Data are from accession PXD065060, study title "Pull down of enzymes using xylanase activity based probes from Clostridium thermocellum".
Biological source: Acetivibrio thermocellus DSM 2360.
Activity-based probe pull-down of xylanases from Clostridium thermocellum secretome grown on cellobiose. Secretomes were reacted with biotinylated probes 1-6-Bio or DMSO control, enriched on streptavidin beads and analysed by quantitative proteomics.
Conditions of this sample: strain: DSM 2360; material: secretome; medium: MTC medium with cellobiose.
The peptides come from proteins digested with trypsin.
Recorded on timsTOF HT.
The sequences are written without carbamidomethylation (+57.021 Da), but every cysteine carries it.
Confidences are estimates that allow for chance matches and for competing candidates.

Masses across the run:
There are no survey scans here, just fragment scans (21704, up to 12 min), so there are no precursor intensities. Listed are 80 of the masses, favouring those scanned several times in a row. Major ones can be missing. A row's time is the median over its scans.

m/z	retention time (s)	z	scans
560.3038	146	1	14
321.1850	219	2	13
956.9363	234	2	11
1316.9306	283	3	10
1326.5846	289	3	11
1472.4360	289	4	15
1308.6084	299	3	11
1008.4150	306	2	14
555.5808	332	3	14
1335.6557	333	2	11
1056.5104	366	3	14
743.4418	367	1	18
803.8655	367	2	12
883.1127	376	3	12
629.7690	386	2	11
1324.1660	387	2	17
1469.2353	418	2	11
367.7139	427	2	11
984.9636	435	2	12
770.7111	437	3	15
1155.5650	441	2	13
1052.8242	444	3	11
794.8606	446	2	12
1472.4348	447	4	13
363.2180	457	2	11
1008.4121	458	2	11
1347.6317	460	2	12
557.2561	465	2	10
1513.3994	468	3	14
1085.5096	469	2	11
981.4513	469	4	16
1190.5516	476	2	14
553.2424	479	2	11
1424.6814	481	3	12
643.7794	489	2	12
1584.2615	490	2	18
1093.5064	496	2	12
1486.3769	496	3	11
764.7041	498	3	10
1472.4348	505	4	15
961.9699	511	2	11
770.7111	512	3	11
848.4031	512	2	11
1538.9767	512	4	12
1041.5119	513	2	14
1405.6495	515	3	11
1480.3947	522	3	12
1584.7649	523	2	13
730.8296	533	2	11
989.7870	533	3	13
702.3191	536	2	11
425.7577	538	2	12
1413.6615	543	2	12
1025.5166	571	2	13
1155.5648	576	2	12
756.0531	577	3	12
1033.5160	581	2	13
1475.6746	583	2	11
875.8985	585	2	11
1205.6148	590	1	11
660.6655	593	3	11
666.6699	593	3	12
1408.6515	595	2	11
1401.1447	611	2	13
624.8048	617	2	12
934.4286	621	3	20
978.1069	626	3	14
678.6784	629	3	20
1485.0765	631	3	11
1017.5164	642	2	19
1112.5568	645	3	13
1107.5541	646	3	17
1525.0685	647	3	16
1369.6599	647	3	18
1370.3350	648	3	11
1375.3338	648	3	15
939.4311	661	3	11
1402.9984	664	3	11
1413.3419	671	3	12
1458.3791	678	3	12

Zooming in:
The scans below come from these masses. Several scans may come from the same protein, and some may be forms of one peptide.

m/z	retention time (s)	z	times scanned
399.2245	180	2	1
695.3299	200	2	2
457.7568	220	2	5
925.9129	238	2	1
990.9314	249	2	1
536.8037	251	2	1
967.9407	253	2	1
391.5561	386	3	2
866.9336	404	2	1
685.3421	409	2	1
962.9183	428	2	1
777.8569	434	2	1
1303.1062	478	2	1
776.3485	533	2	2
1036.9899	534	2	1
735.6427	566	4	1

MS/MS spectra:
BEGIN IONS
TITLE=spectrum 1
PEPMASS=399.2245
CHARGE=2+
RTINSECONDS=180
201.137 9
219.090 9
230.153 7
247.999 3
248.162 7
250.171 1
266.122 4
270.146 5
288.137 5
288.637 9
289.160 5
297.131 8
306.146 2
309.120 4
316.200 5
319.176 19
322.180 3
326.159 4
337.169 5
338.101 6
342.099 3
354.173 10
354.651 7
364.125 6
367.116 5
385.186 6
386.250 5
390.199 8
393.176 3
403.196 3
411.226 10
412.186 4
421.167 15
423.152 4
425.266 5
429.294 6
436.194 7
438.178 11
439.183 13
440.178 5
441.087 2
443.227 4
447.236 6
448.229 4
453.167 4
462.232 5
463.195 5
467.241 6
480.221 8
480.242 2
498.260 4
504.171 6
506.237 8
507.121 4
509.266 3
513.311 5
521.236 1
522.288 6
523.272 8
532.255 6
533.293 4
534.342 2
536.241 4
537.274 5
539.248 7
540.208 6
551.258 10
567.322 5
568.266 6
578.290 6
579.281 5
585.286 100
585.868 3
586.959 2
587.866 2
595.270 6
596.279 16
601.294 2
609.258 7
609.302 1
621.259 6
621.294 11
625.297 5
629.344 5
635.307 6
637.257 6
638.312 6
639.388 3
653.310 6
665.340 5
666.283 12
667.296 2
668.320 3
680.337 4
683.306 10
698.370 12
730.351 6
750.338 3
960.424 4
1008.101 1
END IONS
Peak assignments:
y2-H2O	230.153
y2	248.162
y3	411.226
int. SSYT	439.183
y4-H2O	480.242
y4	498.260
y5-NH3	568.266
y5	585.286
y6	698.370
Proposed peptide: VISSYTK
Confidence: almost certain, 98%
Also possible: none in contention
Protein: Extracellular solute-binding protein family 1 (Cthe_1020, A3DE73)

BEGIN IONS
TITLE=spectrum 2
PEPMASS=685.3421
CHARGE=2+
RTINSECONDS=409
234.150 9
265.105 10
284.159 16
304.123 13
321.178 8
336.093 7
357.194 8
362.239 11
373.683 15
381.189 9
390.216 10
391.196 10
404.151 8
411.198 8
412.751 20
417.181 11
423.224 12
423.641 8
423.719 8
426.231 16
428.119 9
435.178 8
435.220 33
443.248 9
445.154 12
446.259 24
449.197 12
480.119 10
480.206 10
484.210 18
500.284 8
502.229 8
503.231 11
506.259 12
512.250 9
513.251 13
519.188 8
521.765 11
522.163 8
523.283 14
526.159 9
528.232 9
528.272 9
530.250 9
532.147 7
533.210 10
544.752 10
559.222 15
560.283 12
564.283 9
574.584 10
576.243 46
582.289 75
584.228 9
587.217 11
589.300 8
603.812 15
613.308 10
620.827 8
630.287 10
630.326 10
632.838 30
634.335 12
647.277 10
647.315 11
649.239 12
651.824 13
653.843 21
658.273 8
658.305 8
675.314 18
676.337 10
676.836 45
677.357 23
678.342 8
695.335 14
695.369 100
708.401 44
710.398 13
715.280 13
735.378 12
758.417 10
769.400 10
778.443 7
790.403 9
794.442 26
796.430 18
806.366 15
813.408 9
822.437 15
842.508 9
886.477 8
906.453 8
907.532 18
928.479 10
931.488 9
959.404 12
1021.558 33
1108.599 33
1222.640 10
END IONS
Peak assignments:
y3	321.178
y4	435.220
b5-H2O	445.154
b6-CH4SO	512.250
b6-NH3	559.222
y5-H2O	564.283
b6	576.243
y5	582.289
a7	647.315
b7	675.314
precursor-H2O++	676.337
precursor-NH3++	676.836
y6-H2O	677.357
y6-NH3	678.342
y6	695.369
y7	794.442
y8	907.532
y9	1021.558
y10	1108.599
y12	1222.640
Proposed peptide: M[Oxidation]GGSNLVIFNSSK
Confidence: almost certain, 99%
Also possible: none in contention
Protein: Extracellular solute-binding protein family 1 (Cthe_1020, A3DE73)

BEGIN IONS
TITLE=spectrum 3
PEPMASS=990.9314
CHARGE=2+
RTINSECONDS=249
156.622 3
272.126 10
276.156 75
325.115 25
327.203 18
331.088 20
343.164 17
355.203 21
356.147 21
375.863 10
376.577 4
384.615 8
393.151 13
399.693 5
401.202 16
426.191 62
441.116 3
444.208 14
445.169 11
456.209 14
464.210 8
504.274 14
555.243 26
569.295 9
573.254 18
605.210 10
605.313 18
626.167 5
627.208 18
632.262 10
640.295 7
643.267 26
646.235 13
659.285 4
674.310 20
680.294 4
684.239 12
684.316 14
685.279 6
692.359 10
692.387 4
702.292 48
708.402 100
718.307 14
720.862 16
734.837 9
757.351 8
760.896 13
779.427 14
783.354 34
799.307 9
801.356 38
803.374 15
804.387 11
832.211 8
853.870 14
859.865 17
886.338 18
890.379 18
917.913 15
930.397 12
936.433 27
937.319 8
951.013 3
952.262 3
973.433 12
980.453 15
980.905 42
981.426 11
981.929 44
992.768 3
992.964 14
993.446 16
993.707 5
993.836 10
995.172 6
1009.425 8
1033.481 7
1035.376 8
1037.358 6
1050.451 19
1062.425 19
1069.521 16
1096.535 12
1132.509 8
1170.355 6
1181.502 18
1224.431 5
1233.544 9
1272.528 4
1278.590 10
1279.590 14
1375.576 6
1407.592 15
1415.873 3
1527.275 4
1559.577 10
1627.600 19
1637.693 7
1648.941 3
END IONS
Peak assignments:
b3	272.126
y2	276.156
b4	343.164
b5-H2O	426.191
b5	444.208
y4	504.274
b6-H2O	555.243
b6	573.254
y5	605.313
y6	692.359
b7	702.292
b8-H2O	783.354
b8	801.356
y7-H2O	803.374
y17++	890.379
b9	930.397
precursor-H2O++	981.426
precursor-NH3++	981.929
y10	1050.451
y12	1278.590
y12 13C	1279.590
b14	1375.576
y13	1407.592
y15	1637.693
Proposed peptide: EAAATEEVEDGGESTEVKE at M+1
Confidence: almost certain, 98%
Also possible: none in contention
Protein: YtxH domain-containing protein (Cthe_0076, A3DBI8)

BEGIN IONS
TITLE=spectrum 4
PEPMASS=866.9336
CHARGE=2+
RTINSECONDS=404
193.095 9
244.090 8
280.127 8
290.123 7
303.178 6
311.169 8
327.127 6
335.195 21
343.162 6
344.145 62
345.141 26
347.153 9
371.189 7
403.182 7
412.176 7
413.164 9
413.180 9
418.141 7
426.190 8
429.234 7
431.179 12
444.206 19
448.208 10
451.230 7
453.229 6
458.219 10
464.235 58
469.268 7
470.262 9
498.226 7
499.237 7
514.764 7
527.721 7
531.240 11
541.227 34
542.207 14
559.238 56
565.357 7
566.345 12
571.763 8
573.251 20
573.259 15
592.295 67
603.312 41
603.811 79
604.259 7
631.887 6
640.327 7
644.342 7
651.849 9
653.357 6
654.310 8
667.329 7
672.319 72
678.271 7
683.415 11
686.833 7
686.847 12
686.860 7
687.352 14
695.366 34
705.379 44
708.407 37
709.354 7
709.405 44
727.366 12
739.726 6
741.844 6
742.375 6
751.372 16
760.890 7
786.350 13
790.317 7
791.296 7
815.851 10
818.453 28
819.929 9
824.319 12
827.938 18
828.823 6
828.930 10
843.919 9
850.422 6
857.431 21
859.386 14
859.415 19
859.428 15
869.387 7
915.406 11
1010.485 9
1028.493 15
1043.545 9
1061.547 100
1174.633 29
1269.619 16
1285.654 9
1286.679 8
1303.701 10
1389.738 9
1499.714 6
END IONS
Peak assignments:
y3	335.195
b3	344.145
int. ESQ	345.141
a4	403.182
b4-H2O	413.164
b4	431.179
y4	464.235
int. IN[Deamidated]QI	470.262
a5	531.240
b5-H2O	541.227
b5-NH3	542.207
b5	559.238
y5	592.295
y11++	651.849
b6-H2O	654.310
b6	672.319
y12-NH3++	686.847
y12-NH3++ 13C	687.352
y12++	695.366
y6	705.379
y13-NH3++	751.372
y7	818.453
b8	915.406
b9-H2O	1010.485
b9	1028.493
y9-H2O	1043.545
y9	1061.547
y10	1174.633
b11	1269.619
y11-NH3	1285.654
y12	1389.738
b13	1499.714
Proposed peptide: DVESQIN[Deamidated]QILQETSK
Confidence: about even, 60%
Also possible: DVESQINQ[Deamidated]ILQETSK [about even, 40%]
Protein: Extracellular solute-binding protein family 1 (Cthe_1020, A3DE73)

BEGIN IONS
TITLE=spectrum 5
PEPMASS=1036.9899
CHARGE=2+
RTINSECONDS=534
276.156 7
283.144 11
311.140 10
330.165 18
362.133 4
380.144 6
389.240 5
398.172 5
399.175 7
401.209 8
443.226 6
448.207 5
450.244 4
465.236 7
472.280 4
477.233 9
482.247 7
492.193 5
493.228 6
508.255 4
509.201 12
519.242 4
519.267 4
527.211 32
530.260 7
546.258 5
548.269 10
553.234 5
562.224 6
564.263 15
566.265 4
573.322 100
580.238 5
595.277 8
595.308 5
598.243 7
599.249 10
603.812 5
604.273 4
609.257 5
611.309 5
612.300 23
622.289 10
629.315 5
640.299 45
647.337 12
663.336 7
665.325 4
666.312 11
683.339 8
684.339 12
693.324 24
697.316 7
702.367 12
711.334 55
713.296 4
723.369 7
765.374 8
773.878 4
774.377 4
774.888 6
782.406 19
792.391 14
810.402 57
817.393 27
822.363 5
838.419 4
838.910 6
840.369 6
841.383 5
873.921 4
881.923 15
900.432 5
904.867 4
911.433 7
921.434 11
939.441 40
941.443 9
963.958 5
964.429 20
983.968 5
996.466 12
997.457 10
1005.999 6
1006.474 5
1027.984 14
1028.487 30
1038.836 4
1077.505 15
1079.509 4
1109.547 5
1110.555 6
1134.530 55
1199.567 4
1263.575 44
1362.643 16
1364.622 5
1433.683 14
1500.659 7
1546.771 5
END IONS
Peak assignments:
y2	276.156
a2	283.144
b2	311.140
int. SEL	330.165
int. YSE-H2O	362.133
int. YSE	380.144
y3	389.240
b3	398.172
int. YSEL	493.228
b4-H2O	509.201
b4	527.211
y9-H2O++	530.260
y5	573.322
a5	612.300
b5-H2O	622.289
b5	640.299
a6	683.339
b6-H2O	693.324
y6	702.367
b6	711.334
y14-NH3++	765.374
y14++	773.878
y14++ 13C	774.377
a7	782.406
b7-H2O	792.391
b7	810.402
y7	817.393
y15++	838.419
y16++	881.923
y8-CH4SO	900.432
b8-H2O	921.434
b8	939.441
y8	964.429
b9	996.466
precursor-H2O++	1027.984
precursor-NH3++	1028.487
y9	1077.505
b10	1109.547
b10 13C	1110.555
y10	1134.530
y11	1263.575
y12	1362.643
y13	1433.683
b13	1500.659
y14	1546.771
Proposed peptide: FYSELAVEGLM[Oxidation]DEPSLEK
Confidence: almost certain, 99%
Also possible: none in contention
Protein: Extracellular solute-binding protein family 1 (Cthe_1020, A3DE73)

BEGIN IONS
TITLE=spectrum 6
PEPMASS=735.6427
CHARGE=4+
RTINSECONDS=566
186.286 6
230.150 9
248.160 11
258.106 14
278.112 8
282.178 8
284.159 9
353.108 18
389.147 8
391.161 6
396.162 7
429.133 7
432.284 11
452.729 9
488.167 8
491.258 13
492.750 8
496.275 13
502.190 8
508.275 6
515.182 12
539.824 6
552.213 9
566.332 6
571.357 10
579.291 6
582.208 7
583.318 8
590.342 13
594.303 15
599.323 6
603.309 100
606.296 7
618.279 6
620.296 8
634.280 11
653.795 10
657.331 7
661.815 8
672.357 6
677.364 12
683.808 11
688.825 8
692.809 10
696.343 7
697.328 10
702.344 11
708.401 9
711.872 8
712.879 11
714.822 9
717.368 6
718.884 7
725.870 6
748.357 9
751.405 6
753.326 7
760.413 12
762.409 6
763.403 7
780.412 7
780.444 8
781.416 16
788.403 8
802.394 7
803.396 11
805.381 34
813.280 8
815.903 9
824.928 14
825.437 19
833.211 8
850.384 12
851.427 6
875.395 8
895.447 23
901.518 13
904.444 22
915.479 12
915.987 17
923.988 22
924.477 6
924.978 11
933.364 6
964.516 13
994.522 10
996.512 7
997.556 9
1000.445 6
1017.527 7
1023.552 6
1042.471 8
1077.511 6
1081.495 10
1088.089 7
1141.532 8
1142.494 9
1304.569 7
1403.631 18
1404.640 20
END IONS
Peak assignments:
y2-H2O	230.150
y2	248.160
y4	432.284
b5	571.357
y6	590.342
y13-NH3++	702.344
b14-H2O++	751.405
b14++	760.413
y7-H2O	762.409
y7-NH3	763.403
y7	780.412
y15-NH3++	802.394
b15++	824.928
b15++ 13C	825.437
y8	895.447
b17-NH3++	915.479
b17-NH3++ 13C	915.987
b17++	923.988
b18-H2O++	964.516
y9	994.522
Proposed peptide: VVKPFTDANPHITVEPTVVDW[Trp->Kynurenin]SAALTK
Confidence: about even, 40%
Also possible: none in contention
Protein: Extracellular solute-binding protein family 1 (Cthe_1020, A3DE73), if the peptide is right

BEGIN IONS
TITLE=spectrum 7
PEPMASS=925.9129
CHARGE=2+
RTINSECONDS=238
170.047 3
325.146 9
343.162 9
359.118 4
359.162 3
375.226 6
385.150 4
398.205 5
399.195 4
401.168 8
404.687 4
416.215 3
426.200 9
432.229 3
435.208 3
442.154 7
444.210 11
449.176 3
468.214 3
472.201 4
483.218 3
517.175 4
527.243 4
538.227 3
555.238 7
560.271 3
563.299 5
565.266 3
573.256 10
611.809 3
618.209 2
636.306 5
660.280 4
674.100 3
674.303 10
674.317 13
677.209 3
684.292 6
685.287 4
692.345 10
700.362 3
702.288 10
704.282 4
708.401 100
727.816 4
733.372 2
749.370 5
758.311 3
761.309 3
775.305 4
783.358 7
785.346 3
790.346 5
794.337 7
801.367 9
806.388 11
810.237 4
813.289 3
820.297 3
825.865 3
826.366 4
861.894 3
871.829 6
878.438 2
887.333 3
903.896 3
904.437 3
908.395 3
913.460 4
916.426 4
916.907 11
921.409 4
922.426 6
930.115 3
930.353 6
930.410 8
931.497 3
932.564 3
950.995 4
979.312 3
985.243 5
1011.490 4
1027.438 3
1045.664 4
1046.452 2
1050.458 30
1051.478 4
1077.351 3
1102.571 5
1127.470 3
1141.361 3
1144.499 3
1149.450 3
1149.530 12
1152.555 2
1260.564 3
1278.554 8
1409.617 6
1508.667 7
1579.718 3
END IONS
Peak assignments:
b4-H2O	325.146
b4	343.162
int. EDGG	359.118
y3	375.226
int. VEDG	401.168
a5	416.215
b5-H2O	426.200
b5	444.210
b6-H2O	555.238
y5	563.299
b6	573.256
a7	674.303
b7-H2O	684.292
y6	692.345
b7	702.288
y7	749.370
b8-H2O	783.358
y15++	790.346
b8	801.367
y8	806.388
y16++	825.865
y16++ 13C	826.366
precursor-H2O++	916.907
y9	921.409
b9	930.410
b10-H2O	1027.438
y10	1050.458
y11	1149.530
y12-H2O	1260.564
y12	1278.554
y14	1508.667
y15	1579.718
Proposed peptide: EAAATEEVEDGGESTEVK
Confidence: almost certain, 99%
Also possible: none in contention
Protein: YtxH domain-containing protein (Cthe_0076, A3DBI8)

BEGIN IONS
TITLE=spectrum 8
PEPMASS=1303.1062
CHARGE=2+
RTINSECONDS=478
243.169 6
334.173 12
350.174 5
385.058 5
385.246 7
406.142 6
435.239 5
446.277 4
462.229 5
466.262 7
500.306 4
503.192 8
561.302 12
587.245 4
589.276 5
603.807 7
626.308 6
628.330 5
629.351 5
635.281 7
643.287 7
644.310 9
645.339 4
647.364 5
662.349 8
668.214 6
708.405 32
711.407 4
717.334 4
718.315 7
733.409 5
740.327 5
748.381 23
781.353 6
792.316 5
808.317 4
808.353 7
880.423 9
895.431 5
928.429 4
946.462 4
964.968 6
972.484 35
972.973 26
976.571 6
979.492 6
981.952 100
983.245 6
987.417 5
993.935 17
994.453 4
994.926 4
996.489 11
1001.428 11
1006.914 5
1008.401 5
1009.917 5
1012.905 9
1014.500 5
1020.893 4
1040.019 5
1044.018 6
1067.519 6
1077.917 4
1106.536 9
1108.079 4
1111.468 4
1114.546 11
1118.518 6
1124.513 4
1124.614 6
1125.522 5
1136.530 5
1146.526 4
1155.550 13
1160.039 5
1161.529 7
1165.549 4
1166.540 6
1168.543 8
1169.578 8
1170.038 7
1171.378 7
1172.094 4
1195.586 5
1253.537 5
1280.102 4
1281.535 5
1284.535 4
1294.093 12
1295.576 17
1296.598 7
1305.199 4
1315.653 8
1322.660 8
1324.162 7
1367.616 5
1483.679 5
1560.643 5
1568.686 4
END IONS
Peak assignments:
y2-NH3	243.169
b3	334.173
b5	462.229
y6-NH3	644.310
y7	748.381
b8	781.353
b9	880.423
y8	895.431
b10	994.453
y9	996.489
y10	1067.519
y22++	1136.530
y11	1195.586
precursor-H2O++	1294.093
Proposed peptide: IYGAGGDFVNEEGTQATFSSENALK
Confidence: highly likely, 90%
Also possible: none in contention
Protein: Extracellular solute-binding protein family 1 (Cthe_1020, A3DE73)

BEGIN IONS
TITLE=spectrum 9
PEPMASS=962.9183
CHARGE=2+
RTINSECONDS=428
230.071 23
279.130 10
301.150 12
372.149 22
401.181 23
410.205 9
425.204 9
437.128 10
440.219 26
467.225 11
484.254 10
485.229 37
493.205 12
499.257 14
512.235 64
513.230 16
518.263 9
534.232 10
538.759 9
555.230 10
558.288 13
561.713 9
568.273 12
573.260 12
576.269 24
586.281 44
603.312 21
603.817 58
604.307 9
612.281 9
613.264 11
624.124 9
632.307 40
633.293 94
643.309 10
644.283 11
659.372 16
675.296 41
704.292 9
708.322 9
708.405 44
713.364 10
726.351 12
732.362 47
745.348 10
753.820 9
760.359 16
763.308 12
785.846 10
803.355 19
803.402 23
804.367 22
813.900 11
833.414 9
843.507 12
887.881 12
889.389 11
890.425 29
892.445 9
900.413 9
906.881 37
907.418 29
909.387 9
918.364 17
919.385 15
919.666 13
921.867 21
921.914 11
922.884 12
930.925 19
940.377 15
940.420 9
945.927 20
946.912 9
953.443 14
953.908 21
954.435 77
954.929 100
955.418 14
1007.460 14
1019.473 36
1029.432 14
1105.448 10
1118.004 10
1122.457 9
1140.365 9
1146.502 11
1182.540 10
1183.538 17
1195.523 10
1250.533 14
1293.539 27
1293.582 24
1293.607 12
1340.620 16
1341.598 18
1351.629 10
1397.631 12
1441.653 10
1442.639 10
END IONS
Peak assignments:
b3-H2O	401.181
y3	425.204
y4	512.235
a5	604.307
b5	632.307
y5	675.296
y13++	753.820
y7	803.355
precursor-H2O++	953.908
b8	1007.460
b9-NH3	1105.448
b9	1122.457
y10	1146.502
b11	1250.533
y11	1293.539
y13-CH4SO	1442.639
Proposed peptide: IW[Trp->Kynurenin]DNVM[Oxidation]EVDGAYSYDK
Confidence: highly likely, 85%
Also possible: none in contention
Protein: Extracellular solute-binding protein family 1 (Cthe_1020, A3DE73)

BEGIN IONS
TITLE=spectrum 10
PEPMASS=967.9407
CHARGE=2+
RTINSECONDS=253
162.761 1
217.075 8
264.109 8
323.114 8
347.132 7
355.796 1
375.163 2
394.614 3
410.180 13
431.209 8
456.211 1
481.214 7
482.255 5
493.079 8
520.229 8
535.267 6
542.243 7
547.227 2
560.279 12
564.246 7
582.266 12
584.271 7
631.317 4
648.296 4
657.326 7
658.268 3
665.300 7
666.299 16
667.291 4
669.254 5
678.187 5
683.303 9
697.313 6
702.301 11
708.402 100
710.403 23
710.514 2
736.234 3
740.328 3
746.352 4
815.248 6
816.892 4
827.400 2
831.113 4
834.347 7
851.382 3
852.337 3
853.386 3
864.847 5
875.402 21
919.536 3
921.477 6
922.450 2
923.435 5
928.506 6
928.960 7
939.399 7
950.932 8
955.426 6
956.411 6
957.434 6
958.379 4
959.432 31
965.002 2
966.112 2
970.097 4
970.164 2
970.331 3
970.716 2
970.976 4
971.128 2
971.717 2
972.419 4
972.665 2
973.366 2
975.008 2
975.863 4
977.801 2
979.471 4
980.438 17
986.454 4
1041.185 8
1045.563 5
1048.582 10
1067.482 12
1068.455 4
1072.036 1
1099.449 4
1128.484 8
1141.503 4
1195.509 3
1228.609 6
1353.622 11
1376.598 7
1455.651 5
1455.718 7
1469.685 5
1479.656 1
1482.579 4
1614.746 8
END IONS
Peak assignments:
b4	410.180
b5	481.214
y6	560.279
b6-H2O	564.246
b6	582.266
y7	631.317
b7-H2O	665.300
b7	683.303
b8-H2O	851.382
y17++	875.402
y9	922.450
b9-NH3	939.399
b9	956.411
precursor-NH3++	959.432
y10	979.471
b11	1141.503
y13	1353.622
Proposed peptide: NAHSATTWSGQYAGGAEAR
Confidence: more likely than not, 75%
Also possible: none in contention

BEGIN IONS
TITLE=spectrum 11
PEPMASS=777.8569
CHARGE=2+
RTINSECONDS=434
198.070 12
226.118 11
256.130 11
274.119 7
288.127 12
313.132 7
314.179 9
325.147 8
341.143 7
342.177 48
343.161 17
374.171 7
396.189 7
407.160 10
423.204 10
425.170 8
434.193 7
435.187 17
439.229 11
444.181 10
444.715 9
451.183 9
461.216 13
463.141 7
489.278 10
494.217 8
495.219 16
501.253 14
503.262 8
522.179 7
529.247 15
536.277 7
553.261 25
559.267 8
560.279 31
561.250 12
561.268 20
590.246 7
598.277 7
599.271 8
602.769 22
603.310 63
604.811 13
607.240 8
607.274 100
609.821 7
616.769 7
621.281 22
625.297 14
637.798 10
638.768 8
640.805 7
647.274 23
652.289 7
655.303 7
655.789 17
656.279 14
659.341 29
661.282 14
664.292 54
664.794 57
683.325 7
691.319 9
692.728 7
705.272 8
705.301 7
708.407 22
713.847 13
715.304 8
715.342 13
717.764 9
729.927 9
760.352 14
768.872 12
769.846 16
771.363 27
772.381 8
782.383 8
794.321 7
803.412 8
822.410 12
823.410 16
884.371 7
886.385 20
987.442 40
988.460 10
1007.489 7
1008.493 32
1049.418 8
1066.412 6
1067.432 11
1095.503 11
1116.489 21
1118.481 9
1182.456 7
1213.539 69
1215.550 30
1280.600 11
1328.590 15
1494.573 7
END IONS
Peak assignments:
a4	314.179
b4-NH3	325.147
int. NPE	341.143
b4	342.177
y3-NH3	435.187
b5	439.229
y8++	494.217
y4	553.261
int. PETDF	590.246
y10-H2O++	598.277
y10++	607.274
b7-NH3	652.289
y11-NH3++	655.789
int. PETDFA	661.282
y11++	664.292
y11++ 13C	664.794
y12-NH3++	705.301
y6	771.363
y7	886.385
y8	987.442
y9	1116.489
y10	1213.539
Proposed peptide: AGVNPETDFATW[Trp->Kynurenin]DK
Confidence: highly likely, 85%
Also possible: none in contention
Protein: Extracellular solute-binding protein family 1 (Cthe_1020, A3DE73)

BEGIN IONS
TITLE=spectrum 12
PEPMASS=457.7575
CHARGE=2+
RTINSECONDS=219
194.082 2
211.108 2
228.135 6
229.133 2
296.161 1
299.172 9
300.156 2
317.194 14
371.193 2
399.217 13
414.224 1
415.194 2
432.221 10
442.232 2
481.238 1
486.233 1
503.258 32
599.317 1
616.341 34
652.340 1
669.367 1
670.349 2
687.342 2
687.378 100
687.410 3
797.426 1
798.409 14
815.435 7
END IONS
Peak assignments:
b2-NH3	211.108
b2	228.135
y2-NH3	229.133
b3	299.172
int. AVE	300.156
y3	317.194
int. AAVE	371.193
y6-NH3	599.317
y6	616.341
b7-NH3	652.340
b7	669.367
y7-NH3	670.349
y7	687.378
Proposed peptide: LNAAVEAAR
Confidence: almost certain, 98%
Also possible: none in contention
Protein: Methyl-accepting chemotaxis sensory transducer (Cthe_1498, A3DFJ7)

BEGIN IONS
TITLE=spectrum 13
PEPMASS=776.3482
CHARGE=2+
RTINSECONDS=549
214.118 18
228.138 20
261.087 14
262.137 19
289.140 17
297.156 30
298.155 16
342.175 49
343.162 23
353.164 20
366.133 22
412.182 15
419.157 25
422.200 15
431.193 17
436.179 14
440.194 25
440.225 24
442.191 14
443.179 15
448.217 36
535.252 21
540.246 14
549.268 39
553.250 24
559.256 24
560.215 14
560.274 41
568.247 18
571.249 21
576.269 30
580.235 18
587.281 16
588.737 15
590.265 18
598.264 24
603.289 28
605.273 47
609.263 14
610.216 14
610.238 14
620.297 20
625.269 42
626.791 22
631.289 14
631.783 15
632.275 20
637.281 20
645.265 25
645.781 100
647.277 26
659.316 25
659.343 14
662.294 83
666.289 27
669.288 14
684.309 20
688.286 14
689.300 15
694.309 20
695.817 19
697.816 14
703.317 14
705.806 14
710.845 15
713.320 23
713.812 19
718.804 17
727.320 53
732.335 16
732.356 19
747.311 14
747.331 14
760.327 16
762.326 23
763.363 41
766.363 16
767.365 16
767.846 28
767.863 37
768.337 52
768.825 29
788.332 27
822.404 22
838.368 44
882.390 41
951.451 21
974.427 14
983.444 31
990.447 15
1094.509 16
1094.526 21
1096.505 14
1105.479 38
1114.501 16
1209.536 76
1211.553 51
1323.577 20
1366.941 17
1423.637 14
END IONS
Peak assignments:
b3	228.138
y2	262.137
b4	342.175
b5-NH3	422.200
y3-NH3	431.193
int. NPET	442.191
y3	448.217
y4	549.268
y10++	605.273
y5	620.297
y11++	662.294
y12-NH3++	703.317
y6	767.365
y7	882.390
y8	983.444
y10	1209.536
y11	1323.577
Proposed peptide: AGVNPETDFATWDK at M+1
Confidence: more likely than not, 80%
Also possible: none in contention
Protein: Extracellular solute-binding protein family 1 (Cthe_1020, A3DE73), if the peptide is right

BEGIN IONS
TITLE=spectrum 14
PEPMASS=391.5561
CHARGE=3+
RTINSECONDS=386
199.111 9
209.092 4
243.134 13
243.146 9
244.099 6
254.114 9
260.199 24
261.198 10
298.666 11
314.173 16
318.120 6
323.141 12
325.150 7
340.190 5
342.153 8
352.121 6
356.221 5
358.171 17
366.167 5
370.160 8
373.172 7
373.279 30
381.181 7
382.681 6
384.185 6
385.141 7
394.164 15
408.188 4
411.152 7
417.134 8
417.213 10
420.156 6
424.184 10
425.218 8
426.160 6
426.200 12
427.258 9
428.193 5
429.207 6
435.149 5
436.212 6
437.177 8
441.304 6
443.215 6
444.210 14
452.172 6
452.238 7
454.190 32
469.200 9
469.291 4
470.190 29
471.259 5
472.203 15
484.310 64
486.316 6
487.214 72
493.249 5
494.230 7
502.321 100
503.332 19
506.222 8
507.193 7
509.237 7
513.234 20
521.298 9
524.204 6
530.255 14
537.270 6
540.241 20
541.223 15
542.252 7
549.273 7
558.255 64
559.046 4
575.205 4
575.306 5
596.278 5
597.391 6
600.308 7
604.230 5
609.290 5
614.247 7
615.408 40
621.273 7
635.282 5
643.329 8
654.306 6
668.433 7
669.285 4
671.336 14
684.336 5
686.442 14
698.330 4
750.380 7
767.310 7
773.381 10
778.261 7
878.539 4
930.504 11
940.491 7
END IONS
Peak assignments: -
Proposed peptide: none found

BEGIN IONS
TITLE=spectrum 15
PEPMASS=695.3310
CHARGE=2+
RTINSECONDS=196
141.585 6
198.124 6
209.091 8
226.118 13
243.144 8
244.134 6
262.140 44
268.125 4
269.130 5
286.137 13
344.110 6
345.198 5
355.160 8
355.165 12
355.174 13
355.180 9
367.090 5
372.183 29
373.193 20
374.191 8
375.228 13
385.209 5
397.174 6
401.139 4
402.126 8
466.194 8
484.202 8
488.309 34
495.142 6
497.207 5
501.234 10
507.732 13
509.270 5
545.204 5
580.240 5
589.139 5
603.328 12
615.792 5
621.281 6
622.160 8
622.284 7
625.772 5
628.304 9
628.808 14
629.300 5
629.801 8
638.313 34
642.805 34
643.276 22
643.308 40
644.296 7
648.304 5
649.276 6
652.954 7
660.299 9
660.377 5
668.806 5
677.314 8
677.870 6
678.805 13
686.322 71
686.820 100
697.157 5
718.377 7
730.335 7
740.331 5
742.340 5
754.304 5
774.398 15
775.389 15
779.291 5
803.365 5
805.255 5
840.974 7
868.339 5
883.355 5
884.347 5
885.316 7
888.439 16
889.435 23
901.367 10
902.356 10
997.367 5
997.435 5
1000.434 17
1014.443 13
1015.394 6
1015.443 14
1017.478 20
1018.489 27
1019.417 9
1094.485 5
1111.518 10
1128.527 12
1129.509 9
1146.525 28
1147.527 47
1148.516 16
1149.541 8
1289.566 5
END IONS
Peak assignments:
b2-NH3	226.118
b2	243.144
y2-H2O	244.134
y2	262.140
b3-NH3	355.160
b3	372.183
y3	375.228
int. N[Deamidated]GND	402.126
b4-NH3	484.202
y4	488.309
b4	501.234
y5	603.328
b11++	622.284
y11-H2O++	629.300
y11-NH3++	629.801
y11++	638.313
precursor-H2O++	686.322
precursor-NH3++	686.820
y7	774.398
b8-H2O	884.347
b8-NH3	885.316
y8	889.435
b8	902.356
b9-H2O	997.435
b9	1015.443
y9	1018.489
b10-NH3	1111.518
b10	1128.527
y10-H2O	1129.509
y10	1147.527
Proposed peptide: NKEEN[Deamidated]GNDLIDK
Confidence: about even, 50%
Also possible: NKEENGN[Deamidated]DLIDK [about even, 40%]
Protein: Extracellular solute-binding protein family 1 (Cthe_1020, A3DE73)

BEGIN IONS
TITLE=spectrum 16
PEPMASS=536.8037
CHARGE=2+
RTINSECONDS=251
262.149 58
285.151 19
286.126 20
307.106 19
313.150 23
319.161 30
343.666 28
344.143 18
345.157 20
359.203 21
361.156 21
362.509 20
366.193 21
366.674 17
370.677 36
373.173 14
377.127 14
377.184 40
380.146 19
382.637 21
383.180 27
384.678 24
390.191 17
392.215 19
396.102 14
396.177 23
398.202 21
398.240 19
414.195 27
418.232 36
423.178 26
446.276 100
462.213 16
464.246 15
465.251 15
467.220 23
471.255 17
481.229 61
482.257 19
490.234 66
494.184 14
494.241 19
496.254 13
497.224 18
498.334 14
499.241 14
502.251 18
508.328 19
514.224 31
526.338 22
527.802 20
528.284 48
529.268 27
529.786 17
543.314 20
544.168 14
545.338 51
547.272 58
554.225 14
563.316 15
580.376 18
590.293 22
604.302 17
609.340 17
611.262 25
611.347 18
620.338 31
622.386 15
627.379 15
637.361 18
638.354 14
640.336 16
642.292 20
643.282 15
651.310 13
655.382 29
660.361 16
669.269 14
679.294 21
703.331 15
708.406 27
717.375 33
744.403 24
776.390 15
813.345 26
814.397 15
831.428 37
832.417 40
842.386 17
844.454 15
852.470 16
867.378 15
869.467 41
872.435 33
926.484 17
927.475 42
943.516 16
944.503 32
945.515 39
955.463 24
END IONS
Peak assignments:
y3	319.161
int. EVD	344.143
int. LNGI	398.240
int. NGIE	414.195
y4	418.232
y9-NH3++	464.246
b5-H2O	508.328
b5	526.338
precursor-H2O++	527.802
precursor-NH3++	528.284
y5-H2O	529.268
y5	547.272
a6	627.379
b6-H2O	637.361
b6-NH3	638.354
b6	655.382
y6	660.361
y7	717.375
y8-NH3	814.397
y8	831.428
b8	869.467
b9	926.484
y9-NH3	927.475
y9	944.503
Proposed peptide: KLNGIEVDGK
Confidence: almost certain, 99%
Also possible: none in contention
Protein: Extracellular solute-binding protein family 1 (Cthe_1020, A3DE73)

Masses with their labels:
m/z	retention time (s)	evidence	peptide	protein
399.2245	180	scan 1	VISSYTK	Extracellular solute-binding protein family 1 (A3DE73)
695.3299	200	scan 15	NKEEN[Deamidated]GNDLIDK (site uncertain)	Extracellular solute-binding protein family 1 (A3DE73)
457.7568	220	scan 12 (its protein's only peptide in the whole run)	LNAAVEAAR	Methyl-accepting chemotaxis sensory transducer (A3DFJ7) (rests on one peptide)
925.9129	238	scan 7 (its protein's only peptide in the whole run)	EAAATEEVEDGGESTEVK	YtxH domain-containing protein (A3DBI8) (rests on one peptide)
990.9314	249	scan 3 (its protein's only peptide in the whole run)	EAAATEEVEDGGESTEVKE at M+1	YtxH domain-containing protein (A3DBI8) (rests on one peptide)
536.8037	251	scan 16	KLNGIEVDGK	Extracellular solute-binding protein family 1 (A3DE73)
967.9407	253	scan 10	NAHSATTWSGQYAGGAEAR (uncertain)	-
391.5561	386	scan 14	not assigned	-
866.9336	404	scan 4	DVESQIN[Deamidated]QILQETSK (site uncertain)	Extracellular solute-binding protein family 1 (A3DE73)
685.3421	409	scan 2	M[Oxidation]GGSNLVIFNSSK	Extracellular solute-binding protein family 1 (A3DE73)
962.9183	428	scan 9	IW[Trp->Kynurenin]DNVM[Oxidation]EVDGAYSYDK	Extracellular solute-binding protein family 1 (A3DE73)
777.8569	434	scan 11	AGVNPETDFATW[Trp->Kynurenin]DK	Extracellular solute-binding protein family 1 (A3DE73)
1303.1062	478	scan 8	IYGAGGDFVNEEGTQATFSSENALK	Extracellular solute-binding protein family 1 (A3DE73)
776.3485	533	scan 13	AGVNPETDFATWDK at M+1 (uncertain)	Extracellular solute-binding protein family 1 (A3DE73), if the peptide is right
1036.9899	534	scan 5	FYSELAVEGLM[Oxidation]DEPSLEK	Extracellular solute-binding protein family 1 (A3DE73)
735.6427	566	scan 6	VVKPFTDANPHITVEPTVVDW[Trp->Kynurenin]SAALTK (only a guess)	Extracellular solute-binding protein family 1 (A3DE73), if the peptide is right

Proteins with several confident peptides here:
- Scans 1, 2, 4, 5, 8, 9, 11, 15 and 16: 9 peptides of Extracellular solute-binding protein family 1 (Cthe_1020, A3DE73). These scans cover residues 177-190, 197-206, 229-253, 257-274, 297-315, 332-344, 423-438 and 445-459 of its 459 residues. Scans 6 and 13 may belong here too.
- Scans 3 and 7: 2 peptides of YtxH domain-containing protein (Cthe_0076, A3DBI8). These scans cover residues 111-129 of its 129 residues.